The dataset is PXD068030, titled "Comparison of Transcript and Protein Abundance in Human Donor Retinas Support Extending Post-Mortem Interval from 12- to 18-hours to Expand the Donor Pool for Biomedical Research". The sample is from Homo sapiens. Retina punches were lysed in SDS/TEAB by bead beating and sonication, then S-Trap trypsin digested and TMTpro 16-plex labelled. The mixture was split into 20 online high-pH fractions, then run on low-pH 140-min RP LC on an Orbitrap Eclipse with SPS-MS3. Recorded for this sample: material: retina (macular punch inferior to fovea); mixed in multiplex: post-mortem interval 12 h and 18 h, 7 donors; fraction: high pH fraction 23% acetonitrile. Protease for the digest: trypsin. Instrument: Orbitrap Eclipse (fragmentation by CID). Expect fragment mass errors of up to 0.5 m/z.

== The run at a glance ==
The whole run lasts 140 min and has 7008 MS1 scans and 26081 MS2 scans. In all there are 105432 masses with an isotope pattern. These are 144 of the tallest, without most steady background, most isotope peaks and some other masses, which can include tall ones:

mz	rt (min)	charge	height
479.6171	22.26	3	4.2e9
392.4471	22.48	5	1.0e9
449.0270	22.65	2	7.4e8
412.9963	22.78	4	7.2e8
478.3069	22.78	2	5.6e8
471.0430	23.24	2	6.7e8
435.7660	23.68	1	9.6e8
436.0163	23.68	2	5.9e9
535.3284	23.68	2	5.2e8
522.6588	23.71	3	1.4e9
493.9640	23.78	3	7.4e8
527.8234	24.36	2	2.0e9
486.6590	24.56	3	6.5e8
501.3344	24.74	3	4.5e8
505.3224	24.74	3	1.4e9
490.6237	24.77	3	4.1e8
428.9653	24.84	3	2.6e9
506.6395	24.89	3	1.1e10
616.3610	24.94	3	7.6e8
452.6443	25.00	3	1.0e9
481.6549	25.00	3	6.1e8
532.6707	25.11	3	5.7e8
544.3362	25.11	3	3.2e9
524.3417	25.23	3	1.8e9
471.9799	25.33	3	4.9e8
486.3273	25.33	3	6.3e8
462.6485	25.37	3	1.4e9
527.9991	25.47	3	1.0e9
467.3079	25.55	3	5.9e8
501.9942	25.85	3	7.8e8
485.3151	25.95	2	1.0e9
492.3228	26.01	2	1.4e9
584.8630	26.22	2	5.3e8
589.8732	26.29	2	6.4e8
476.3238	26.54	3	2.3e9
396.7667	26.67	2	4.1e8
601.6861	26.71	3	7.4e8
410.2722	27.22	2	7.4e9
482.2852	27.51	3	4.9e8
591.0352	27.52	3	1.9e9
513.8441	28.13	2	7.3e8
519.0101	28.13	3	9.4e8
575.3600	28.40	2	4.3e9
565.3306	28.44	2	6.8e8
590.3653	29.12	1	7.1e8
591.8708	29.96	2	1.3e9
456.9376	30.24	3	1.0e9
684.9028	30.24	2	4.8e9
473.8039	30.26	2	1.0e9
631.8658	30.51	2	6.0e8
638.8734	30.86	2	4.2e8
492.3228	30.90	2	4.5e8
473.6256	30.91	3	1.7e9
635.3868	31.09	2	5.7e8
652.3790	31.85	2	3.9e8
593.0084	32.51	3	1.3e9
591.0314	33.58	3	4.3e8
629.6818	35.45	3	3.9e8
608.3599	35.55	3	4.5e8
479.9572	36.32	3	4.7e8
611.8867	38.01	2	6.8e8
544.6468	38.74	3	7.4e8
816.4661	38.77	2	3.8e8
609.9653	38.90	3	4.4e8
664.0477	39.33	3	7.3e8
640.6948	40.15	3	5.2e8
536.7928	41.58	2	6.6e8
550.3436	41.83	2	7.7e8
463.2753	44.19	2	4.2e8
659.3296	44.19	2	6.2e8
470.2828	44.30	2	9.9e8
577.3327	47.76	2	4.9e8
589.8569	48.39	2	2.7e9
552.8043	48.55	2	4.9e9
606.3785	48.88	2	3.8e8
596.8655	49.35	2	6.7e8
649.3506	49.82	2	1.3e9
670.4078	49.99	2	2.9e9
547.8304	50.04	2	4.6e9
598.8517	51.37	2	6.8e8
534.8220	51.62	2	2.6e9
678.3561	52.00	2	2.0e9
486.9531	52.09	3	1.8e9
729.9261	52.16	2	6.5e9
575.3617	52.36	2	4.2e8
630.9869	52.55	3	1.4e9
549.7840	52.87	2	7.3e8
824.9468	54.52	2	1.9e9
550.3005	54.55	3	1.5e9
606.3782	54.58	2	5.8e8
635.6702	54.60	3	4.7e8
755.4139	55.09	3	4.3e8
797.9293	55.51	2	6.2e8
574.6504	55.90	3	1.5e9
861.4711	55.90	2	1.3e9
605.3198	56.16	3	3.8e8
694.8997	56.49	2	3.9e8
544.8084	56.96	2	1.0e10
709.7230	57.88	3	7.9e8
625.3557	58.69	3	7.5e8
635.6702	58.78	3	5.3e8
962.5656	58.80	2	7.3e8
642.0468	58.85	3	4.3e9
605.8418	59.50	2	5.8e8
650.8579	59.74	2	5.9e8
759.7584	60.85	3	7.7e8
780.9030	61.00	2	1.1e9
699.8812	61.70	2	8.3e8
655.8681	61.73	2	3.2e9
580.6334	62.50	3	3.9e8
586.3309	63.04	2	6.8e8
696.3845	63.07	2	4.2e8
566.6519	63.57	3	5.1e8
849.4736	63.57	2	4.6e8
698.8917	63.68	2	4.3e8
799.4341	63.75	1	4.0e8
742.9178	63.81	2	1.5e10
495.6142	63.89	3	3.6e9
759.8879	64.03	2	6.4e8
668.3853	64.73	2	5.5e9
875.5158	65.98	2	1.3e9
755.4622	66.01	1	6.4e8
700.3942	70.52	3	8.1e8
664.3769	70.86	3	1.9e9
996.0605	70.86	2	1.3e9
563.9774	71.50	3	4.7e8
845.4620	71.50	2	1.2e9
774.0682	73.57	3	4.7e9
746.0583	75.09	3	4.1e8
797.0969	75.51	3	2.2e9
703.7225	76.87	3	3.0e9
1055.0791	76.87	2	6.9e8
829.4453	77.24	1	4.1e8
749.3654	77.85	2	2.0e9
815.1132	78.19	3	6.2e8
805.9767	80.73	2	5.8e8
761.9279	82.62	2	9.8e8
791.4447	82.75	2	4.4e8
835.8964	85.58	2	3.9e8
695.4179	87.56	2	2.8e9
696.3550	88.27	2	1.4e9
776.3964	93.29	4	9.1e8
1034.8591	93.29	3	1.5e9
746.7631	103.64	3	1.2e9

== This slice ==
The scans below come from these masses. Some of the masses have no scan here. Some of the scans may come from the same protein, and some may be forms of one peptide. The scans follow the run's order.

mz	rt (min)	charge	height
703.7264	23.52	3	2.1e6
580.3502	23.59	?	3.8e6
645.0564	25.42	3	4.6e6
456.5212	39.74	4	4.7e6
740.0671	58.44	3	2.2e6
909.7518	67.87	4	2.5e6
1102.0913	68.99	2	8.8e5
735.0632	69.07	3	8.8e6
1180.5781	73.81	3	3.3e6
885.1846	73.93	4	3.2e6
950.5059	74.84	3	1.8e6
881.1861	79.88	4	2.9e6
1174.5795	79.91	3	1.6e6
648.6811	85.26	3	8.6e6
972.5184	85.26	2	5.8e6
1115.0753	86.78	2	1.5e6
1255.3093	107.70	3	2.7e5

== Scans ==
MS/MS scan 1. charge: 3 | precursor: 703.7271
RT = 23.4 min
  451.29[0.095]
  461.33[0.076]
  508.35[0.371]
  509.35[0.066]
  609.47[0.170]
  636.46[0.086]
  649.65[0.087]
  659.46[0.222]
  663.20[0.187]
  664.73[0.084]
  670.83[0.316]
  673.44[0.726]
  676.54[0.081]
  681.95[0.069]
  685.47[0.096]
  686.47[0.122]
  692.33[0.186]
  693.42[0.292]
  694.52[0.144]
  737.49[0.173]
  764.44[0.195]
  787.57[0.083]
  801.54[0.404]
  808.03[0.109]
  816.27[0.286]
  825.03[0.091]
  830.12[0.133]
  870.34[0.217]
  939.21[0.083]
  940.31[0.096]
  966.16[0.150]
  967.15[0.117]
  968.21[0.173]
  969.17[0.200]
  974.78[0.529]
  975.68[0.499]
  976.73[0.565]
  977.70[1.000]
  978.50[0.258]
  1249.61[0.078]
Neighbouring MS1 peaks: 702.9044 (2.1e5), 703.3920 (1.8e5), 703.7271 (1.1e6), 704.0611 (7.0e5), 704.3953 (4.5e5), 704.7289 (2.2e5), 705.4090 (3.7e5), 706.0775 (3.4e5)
Likeliest peptide: [TMTpro]-RPSVGSQSNQAGQGK[TMTpro] 99%
From: Histone lysine demethylase PHF8 (PHF8, Q9UPP1)
Peaks accounted for: 451.29: y1, 461.33: b1, 508.35: y2, 509.35: y2+i, 609.47: b9^2, 636.46: y3, 673.44: b10^2, 693.42: y4, 694.52: y4+i, 737.49: b12^2, 764.44: y5, 801.54: b5 or b13^2, 825.03: y14^2, 830.12: b14^2

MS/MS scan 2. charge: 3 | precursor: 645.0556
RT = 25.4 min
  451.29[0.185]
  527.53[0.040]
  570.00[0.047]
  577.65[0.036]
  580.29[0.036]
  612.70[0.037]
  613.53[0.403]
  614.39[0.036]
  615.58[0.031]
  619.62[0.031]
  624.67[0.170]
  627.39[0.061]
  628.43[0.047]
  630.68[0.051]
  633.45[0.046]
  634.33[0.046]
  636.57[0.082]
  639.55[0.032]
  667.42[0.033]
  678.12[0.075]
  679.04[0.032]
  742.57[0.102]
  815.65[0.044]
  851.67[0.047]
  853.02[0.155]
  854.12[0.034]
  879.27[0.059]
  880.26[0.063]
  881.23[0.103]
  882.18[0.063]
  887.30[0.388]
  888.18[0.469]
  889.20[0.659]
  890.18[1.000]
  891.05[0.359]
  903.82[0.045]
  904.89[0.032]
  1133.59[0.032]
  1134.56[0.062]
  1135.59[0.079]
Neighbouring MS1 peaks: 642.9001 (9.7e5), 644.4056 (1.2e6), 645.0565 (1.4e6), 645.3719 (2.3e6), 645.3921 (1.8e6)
Likeliest peptide: [TMTpro]-K[TMTpro]QSTTEAQK[TMTpro] 90%
From: Nuclear mitotic apparatus protein 1 (NUMA1, Q14980)
Peaks accounted for: 451.29: y1, 527.53: b4^2, 678.12: b7^2

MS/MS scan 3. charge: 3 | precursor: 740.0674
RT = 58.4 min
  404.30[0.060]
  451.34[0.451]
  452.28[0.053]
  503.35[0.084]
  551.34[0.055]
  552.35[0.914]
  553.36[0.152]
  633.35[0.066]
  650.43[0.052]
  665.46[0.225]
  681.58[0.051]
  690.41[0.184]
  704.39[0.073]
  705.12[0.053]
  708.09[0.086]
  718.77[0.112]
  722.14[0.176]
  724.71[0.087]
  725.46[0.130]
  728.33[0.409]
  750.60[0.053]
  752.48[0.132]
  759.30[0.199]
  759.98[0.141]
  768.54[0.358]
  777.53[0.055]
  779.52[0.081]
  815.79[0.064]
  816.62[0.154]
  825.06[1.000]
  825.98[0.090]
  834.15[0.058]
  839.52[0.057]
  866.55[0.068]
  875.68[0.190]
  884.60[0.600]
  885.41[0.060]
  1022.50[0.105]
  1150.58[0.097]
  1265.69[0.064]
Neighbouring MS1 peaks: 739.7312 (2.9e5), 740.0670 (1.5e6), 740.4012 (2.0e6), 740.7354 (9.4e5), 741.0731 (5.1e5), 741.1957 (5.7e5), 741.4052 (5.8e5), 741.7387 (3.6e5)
Likeliest peptide: [TMTpro]-VVFENEQDNSSLTK[TMTpro] 99%
From: Bridge-like lipid transfer protein family member 1 (BLTP1, Q2LD37)
Peaks accounted for: 404.30: b1, 451.34: y1, 452.28: y1+i, 503.35: b2, 552.35: y2, 553.36: y2+i, 650.43: b3, 665.46: y3, 690.41: b9^2, 752.48: y4, 768.54: b11-18^2, 777.53: b11^2, 779.52: b4, 825.06: b12-18^2, 834.15: b12^2, 839.52: y5, 884.60: b13^2, 1022.50: b6, 1150.58: b7, 1265.69: b8

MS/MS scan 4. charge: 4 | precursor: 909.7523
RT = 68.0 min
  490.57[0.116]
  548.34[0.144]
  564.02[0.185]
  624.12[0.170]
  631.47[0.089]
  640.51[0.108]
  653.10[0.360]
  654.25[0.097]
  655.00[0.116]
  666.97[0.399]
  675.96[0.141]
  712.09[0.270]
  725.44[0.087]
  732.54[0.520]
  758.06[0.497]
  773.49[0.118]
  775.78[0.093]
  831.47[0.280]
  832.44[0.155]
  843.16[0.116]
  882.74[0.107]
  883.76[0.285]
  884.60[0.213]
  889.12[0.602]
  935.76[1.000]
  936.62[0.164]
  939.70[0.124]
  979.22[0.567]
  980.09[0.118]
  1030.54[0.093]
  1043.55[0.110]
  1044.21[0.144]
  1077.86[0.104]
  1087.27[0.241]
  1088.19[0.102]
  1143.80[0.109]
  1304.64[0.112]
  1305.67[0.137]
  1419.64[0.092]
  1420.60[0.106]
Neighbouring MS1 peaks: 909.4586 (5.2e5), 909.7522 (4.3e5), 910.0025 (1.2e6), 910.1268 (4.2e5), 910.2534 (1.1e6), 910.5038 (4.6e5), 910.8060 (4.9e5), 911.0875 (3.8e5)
Likeliest peptide: [TMTpro]-ETAIQTEDSAISESPEEPLPNLK[TMTpro]PK[TMTpro] 90%
From: Cordon-bleu protein-like 1 (COBLL1, Q53SF7)
Peaks accounted for: 548.34: y2, 640.51: b9^2, 653.10: y6^2 or y12^3, 675.96: b10^2, 725.44: y14^3, 732.54: b11^2, 758.06: y8^2, 775.78: b12^2, 831.47: b13-18^2, 935.76: y11^2, 979.22: y12^2, 1043.55: y13^2, 1087.27: y14^2, 1143.80: y15^2, 1304.64: y6

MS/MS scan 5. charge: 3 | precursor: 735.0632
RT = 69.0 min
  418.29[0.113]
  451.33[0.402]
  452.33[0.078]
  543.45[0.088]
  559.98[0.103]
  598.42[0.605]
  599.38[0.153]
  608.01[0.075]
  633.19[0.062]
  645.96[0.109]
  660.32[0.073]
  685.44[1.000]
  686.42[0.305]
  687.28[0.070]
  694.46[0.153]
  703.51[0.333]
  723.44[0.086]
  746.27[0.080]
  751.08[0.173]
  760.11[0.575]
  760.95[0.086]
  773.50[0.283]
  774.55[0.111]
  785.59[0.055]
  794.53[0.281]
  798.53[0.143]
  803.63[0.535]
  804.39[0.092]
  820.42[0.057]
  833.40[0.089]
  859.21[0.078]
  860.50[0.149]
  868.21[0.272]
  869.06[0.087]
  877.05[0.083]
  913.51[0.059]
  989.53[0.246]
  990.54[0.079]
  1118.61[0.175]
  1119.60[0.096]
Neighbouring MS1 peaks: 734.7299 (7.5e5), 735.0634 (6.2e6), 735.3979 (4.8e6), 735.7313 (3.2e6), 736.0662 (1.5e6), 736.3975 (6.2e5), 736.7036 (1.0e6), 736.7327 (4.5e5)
Likeliest peptide: [TMTpro]-INQLSEEN[Deamidated]GDLSFK[TMTpro] 95%
From: Nuclear mitotic apparatus protein 1 (NUMA1, Q14980)
Peaks accounted for: 418.29: b1, 451.33: y1, 452.33: y1+i, 543.45: y7^2, 559.98: b7^2, 598.42: y2, 599.38: y2+i, 608.01: y8^2, 645.96: b9^2, 660.32: b3, 685.44: y3, 686.42: y3+i, 694.46: b10-18^2, 703.51: b10^2, 751.08: b11-18^2, 760.11: b11^2, 773.50: b4, 774.55: b4+i, 794.53: b12-18^2, 798.53: y4, 803.63: b12^2, 860.50: b5, 868.21: b13-18^2, 877.05: b13^2, 913.51: y5, 989.53: b6, 990.54: b6+i, 1118.61: b7, 1119.60: b7+i

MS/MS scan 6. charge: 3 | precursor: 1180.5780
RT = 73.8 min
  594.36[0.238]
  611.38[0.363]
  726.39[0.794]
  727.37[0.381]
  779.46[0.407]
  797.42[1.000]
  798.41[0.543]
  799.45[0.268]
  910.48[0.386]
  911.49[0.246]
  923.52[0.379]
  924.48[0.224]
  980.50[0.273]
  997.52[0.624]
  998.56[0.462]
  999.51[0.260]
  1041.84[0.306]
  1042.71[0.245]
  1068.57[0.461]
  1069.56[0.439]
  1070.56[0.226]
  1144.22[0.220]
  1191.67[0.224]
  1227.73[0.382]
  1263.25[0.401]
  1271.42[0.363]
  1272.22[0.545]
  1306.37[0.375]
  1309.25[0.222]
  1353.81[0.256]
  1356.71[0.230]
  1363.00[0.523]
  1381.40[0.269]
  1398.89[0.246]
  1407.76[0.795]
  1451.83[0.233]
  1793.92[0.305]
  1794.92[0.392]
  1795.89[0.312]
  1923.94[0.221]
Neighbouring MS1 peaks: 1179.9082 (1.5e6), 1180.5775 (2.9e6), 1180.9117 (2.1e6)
Likeliest peptide: [TMTpro]-AAFGQGSGPIM[Oxidation]LDEVQC[Carbamidomethyl]TGTEASLADC[Carbamidomethyl]K[TMTpro] selected as M+2 75%; else [TMTpro]-AAFGQGSGP[Oxidation]IMLDEVQC[Carbamidomethyl]TGTEASLADC[Carbamidomethyl]K[TMTpro] selected as M+2 10%; else something unlisted 15%
Too few site-determining ions to place the modification firmly.
From: Galectin-3-binding protein (LGALS3BP, Q08380)
Fragments explained for the first candidate: 594.36: b3, 611.38: y2, 726.39: y3, 727.37: y3+i, 779.46: b5, 797.42: y4, 798.41: y4+i, 910.48: y5, 911.49: y5+i, 923.52: b7, 924.48: b7+i, 980.50: b8, 997.52: y6, 998.56: y6+i, 1041.84: b17^2, 1068.57: y7, 1271.42: b22^2, 1793.92: b15, 1794.92: b15+i

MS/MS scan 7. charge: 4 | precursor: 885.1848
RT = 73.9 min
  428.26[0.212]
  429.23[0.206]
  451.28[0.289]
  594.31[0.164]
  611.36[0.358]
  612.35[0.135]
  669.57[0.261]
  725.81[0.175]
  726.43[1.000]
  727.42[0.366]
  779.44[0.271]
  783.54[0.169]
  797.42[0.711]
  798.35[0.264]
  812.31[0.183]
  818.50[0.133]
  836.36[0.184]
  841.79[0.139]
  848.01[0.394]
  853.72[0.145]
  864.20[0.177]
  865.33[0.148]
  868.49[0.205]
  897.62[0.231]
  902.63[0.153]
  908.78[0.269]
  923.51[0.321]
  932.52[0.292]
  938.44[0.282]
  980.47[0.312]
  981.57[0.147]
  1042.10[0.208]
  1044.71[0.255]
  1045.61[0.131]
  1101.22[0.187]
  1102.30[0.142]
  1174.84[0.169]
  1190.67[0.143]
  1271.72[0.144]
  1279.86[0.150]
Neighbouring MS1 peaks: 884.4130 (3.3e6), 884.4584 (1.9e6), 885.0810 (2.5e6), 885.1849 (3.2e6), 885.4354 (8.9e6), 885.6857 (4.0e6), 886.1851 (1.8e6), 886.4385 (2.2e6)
Likeliest peptide: [TMTpro]-AAFGQGSGPIM[Oxidation]LDEVQC[Carbamidomethyl]TGTEASLADC[Carbamidomethyl]K[TMTpro] 90%
From: Galectin-3-binding protein (LGALS3BP, Q08380)
Peaks accounted for: 451.28: y1, 594.31: b3, 611.36: y2, 612.35: y2+i, 726.43: y3, 727.42: y3+i, 779.44: b5, 797.42: y4, 798.35: y4+i, 818.50: b6-18, 836.36: b6, 848.01: b14^2, 897.62: b15^2, 923.51: b7, 980.47: b8, 981.57: b8+i, 1044.71: y16^2, 1101.22: y17^2, 1174.84: y18^2, 1190.67: b10, 1279.86: y20^2

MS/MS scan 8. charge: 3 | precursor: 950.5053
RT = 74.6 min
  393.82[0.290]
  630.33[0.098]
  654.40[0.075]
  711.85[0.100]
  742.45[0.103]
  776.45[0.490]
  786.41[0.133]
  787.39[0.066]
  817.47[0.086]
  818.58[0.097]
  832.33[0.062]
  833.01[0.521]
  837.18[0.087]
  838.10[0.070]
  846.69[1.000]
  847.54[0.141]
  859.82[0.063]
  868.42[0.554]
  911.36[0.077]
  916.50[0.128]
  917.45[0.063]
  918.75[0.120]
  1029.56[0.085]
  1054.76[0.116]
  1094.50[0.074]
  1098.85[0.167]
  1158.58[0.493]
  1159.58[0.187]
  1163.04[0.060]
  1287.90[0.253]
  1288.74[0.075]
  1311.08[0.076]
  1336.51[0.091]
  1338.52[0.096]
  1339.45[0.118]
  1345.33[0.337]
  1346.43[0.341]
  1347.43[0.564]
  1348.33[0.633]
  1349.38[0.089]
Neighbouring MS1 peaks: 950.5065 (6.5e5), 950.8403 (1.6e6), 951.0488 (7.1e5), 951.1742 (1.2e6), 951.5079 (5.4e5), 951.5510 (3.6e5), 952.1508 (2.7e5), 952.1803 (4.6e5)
Likeliest peptide: [TMTpro]-GYEYVLEPSPVSLPLDRPQETR 99%
From: RCC1-like G exchanging factor-like protein (RCC1L, Q96I51)
Peaks accounted for: 393.82: y6^2, 630.33: y5, 654.40: b3, 786.41: y6, 787.39: y6+i, 817.47: b4, 846.69: y15^2, 911.36: y16^2, 916.50: b5, 917.45: b5+i, 918.75: b14^2, 1029.56: b6, 1094.50: y9-17, 1098.85: y19^2, 1158.58: b7, 1159.58: b7+i, 1163.04: y20^2, 1287.90: b20^2, 1338.52: b21^2

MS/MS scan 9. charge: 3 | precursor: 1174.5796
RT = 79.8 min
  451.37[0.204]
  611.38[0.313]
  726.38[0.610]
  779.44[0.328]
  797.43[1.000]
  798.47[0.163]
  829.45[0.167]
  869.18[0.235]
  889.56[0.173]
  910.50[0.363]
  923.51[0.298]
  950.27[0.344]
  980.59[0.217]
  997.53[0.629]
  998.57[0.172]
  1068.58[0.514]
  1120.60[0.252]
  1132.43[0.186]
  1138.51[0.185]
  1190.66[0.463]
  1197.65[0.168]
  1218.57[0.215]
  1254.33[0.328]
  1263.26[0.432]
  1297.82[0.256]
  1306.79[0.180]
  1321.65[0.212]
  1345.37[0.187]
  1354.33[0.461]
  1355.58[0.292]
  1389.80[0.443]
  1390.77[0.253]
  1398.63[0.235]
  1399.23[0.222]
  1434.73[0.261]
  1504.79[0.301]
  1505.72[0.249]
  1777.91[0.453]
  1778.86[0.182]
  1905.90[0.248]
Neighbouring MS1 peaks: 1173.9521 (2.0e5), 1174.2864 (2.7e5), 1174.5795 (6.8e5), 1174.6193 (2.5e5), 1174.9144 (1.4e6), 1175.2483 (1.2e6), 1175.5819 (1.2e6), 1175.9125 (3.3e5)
Relative to scan 7, the neutral mass is about 15.99 Da lighter. The peaks in common include scan 7's b5, b7, b8, b10, y1, y2, y3 and y4. Shifted by that mass, divided by the ion's charge: scan 7's b15^2 to 889.56.
Likeliest peptide: [TMTpro]-AAFGQGSGPIMLDEVQC[Carbamidomethyl]TGTEASLADC[Carbamidomethyl]K[TMTpro] 99%
From: Galectin-3-binding protein (LGALS3BP, Q08380)
Peaks accounted for: 451.37: y1, 611.38: y2, 726.38: y3, 779.44: b5, 797.43: y4, 798.47: y4+i, 889.56: b15^2, 910.50: y5, 923.51: b7, 980.59: b8, 997.53: y6, 998.57: y6+i, 1068.58: y7, 1190.66: b10, 1197.65: y8, 1218.57: b21-18^2, 1254.33: b22-18^2, 1263.26: b22^2, 1297.82: b23-18^2, 1306.79: b23^2, 1321.65: b11, 1354.33: b24-18^2, 1355.58: y10, 1389.80: b25-18^2, 1398.63: b25^2, 1434.73: b12, 1777.91: b15, 1778.86: b15+i, 1905.90: b16

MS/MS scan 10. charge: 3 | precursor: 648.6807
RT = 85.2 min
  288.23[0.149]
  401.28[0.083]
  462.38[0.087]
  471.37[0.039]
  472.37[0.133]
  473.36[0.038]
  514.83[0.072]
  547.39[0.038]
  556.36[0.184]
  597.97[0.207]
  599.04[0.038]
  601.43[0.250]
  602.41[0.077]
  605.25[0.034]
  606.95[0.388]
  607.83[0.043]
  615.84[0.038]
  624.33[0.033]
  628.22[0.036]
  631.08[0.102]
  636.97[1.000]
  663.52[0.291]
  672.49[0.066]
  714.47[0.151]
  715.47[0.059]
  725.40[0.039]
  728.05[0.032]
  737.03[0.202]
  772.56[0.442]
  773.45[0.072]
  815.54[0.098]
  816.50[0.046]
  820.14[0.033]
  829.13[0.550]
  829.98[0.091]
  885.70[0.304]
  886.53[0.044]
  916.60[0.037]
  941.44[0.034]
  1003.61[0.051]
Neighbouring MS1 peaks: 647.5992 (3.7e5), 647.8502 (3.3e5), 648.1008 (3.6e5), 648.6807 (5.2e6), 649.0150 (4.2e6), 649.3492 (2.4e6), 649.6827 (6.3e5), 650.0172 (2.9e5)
Likeliest peptide: [TMTpro]-DGFTSESTTLEALLR 90%
From: Zinc finger protein DPF3 (DPF3, Q92784)
Peaks accounted for: 288.23: y2, 401.28: y3, 472.37: y4, 473.36: y4+i, 514.83: b7^2, 556.36: b8-18^2, 601.43: y5, 602.41: y5+i, 606.95: b9-18^2, 615.84: b9^2, 624.33: b3, 663.52: b10-18^2, 672.49: b10^2, 714.47: y6, 715.47: y6+i, 725.40: b4, 728.05: b11-18^2, 737.03: b11^2, 772.56: b12^2, 815.54: y7, 816.50: y7+i, 820.14: b13-18^2, 829.13: b13^2, 885.70: b14^2, 916.60: y8, 941.44: b6, 1003.61: y9

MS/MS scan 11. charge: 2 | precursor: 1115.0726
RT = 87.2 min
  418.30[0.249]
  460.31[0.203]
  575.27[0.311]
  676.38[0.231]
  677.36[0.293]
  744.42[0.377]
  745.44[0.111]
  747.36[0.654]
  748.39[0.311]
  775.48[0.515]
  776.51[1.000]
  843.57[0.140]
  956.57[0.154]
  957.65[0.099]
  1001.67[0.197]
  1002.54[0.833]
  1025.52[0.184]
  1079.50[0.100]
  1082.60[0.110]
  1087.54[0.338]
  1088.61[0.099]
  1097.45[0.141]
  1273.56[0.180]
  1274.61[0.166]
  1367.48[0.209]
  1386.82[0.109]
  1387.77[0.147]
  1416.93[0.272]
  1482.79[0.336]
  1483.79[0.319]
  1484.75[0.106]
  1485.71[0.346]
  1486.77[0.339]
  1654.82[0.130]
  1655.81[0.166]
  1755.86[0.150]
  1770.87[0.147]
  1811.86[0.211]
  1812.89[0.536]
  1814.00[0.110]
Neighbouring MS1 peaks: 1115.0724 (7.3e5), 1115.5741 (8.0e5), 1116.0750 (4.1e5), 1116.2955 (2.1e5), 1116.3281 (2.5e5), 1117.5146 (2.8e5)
Likeliest peptide: [TMTpro]-IGPGDVLTFYDGDDLTAR 99%
From: Seizure protein 6 homolog (SEZ6, Q53EL9)
Peaks accounted for: 418.30: b1, 460.31: y4, 575.27: y5, 744.42: b5, 745.44: b5+i, 747.36: y7, 748.39: y7+i, 843.57: b6, 956.57: b7, 957.65: b7+i, 1025.52: y9, 1273.56: y11, 1274.61: y11+i, 1386.82: y12, 1482.79: b11, 1483.79: b11+i, 1485.71: y13, 1486.77: y13+i, 1654.82: b13, 1655.81: b13+i, 1811.86: y17

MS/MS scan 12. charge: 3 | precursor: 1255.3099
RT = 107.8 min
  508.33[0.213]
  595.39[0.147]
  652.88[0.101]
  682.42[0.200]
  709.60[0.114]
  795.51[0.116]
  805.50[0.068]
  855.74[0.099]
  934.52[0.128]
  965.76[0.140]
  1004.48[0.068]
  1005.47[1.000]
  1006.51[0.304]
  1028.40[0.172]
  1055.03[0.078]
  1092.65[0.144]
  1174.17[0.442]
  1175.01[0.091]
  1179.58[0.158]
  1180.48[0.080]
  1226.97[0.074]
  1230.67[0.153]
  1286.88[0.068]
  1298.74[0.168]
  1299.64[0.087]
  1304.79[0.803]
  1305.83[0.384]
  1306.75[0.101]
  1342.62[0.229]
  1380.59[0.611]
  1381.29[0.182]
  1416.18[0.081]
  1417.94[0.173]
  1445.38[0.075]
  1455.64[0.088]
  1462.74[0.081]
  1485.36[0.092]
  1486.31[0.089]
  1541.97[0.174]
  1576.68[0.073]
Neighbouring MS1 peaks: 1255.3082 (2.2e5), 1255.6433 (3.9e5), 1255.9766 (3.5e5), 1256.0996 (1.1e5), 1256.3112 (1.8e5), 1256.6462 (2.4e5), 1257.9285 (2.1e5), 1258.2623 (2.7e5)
Likeliest peptide: [TMTpro]-N[Deamidated]GDNVEAPPVYDSYEVEYLPIEGLLSSGK[TMTpro] 65%; else [TMTpro]-NGDN[Deamidated]VEAPPVYDSYEVEYLPIEGLLSSGK[TMTpro] 20%; else something unlisted 15%
Too few site-determining ions to place the modification firmly.
From: Seizure protein 6 homolog (SEZ6, Q53EL9), if the peptide is right
Fragments explained for the first candidate: 508.33: y2, 595.39: y3, 652.88: y10^2, 682.42: y4, 709.60: y11^2, 795.51: y5, 805.50: b5, 855.74: y13^2, 934.52: b6, 965.76: y7, 1005.47: b7, 1006.51: b7+i, 1028.40: b16^2, 1092.65: b17^2, 1174.17: b18^2, 1230.67: b19^2, 1286.88: y10-18, 1298.74: b10, 1299.64: b10+i, 1304.79: y10, 1305.83: y10+i, 1380.59: y22^2, 1416.18: y23^2, 1417.94: y11, 1485.36: b24^2, 1541.97: b25^2, 1576.68: b12

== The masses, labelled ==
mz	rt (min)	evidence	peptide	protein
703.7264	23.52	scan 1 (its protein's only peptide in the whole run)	[TMTpro]-RPSVGSQSNQAGQGK[TMTpro]	PHF8 (rests on one peptide)
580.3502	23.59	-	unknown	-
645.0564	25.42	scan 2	[TMTpro]-K[TMTpro]QSTTEAQK[TMTpro]	NUMA1
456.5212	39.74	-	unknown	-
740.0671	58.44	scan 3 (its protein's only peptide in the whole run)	[TMTpro]-VVFENEQDNSSLTK[TMTpro]	BLTP1 (rests on one peptide)
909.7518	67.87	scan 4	[TMTpro]-ETAIQTEDSAISESPEEPLPNLK[TMTpro]PK[TMTpro]	COBLL1
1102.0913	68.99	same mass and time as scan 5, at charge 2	[TMTpro]-INQLSEEN[Deamidated]GDLSFK[TMTpro]	NUMA1
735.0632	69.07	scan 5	[TMTpro]-INQLSEEN[Deamidated]GDLSFK[TMTpro]	NUMA1
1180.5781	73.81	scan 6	[TMTpro]-AAFGQGSGPIM[Oxidation]LDEVQC[Carbamidomethyl]TGTEASLADC[Carbamidomethyl]K[TMTpro] selected as M+2 (site uncertain)	LGALS3BP
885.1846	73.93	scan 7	[TMTpro]-AAFGQGSGPIM[Oxidation]LDEVQC[Carbamidomethyl]TGTEASLADC[Carbamidomethyl]K[TMTpro]	LGALS3BP
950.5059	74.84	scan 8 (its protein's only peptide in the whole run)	[TMTpro]-GYEYVLEPSPVSLPLDRPQETR	RCC1L (rests on one peptide)
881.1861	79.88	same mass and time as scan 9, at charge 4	[TMTpro]-AAFGQGSGPIMLDEVQC[Carbamidomethyl]TGTEASLADC[Carbamidomethyl]K[TMTpro]	LGALS3BP
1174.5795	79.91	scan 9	[TMTpro]-AAFGQGSGPIMLDEVQC[Carbamidomethyl]TGTEASLADC[Carbamidomethyl]K[TMTpro]	LGALS3BP
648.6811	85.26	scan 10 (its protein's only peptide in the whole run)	[TMTpro]-DGFTSESTTLEALLR	DPF3 (rests on one peptide)
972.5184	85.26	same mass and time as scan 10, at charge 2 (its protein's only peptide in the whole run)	[TMTpro]-DGFTSESTTLEALLR	DPF3 (rests on one peptide)
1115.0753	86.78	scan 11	[TMTpro]-IGPGDVLTFYDGDDLTAR	SEZ6
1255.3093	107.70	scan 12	[TMTpro]-N[Deamidated]GDNVEAPPVYDSYEVEYLPIEGLLSSGK[TMTpro] (uncertain)	SEZ6, if the peptide is right

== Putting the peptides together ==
- Scans 2 and 5: 2 peptides of Nuclear mitotic apparatus protein 1 (NUMA1, Q14980). These scans cover residues 313-326 and 2024-2032 of its 2115 residues.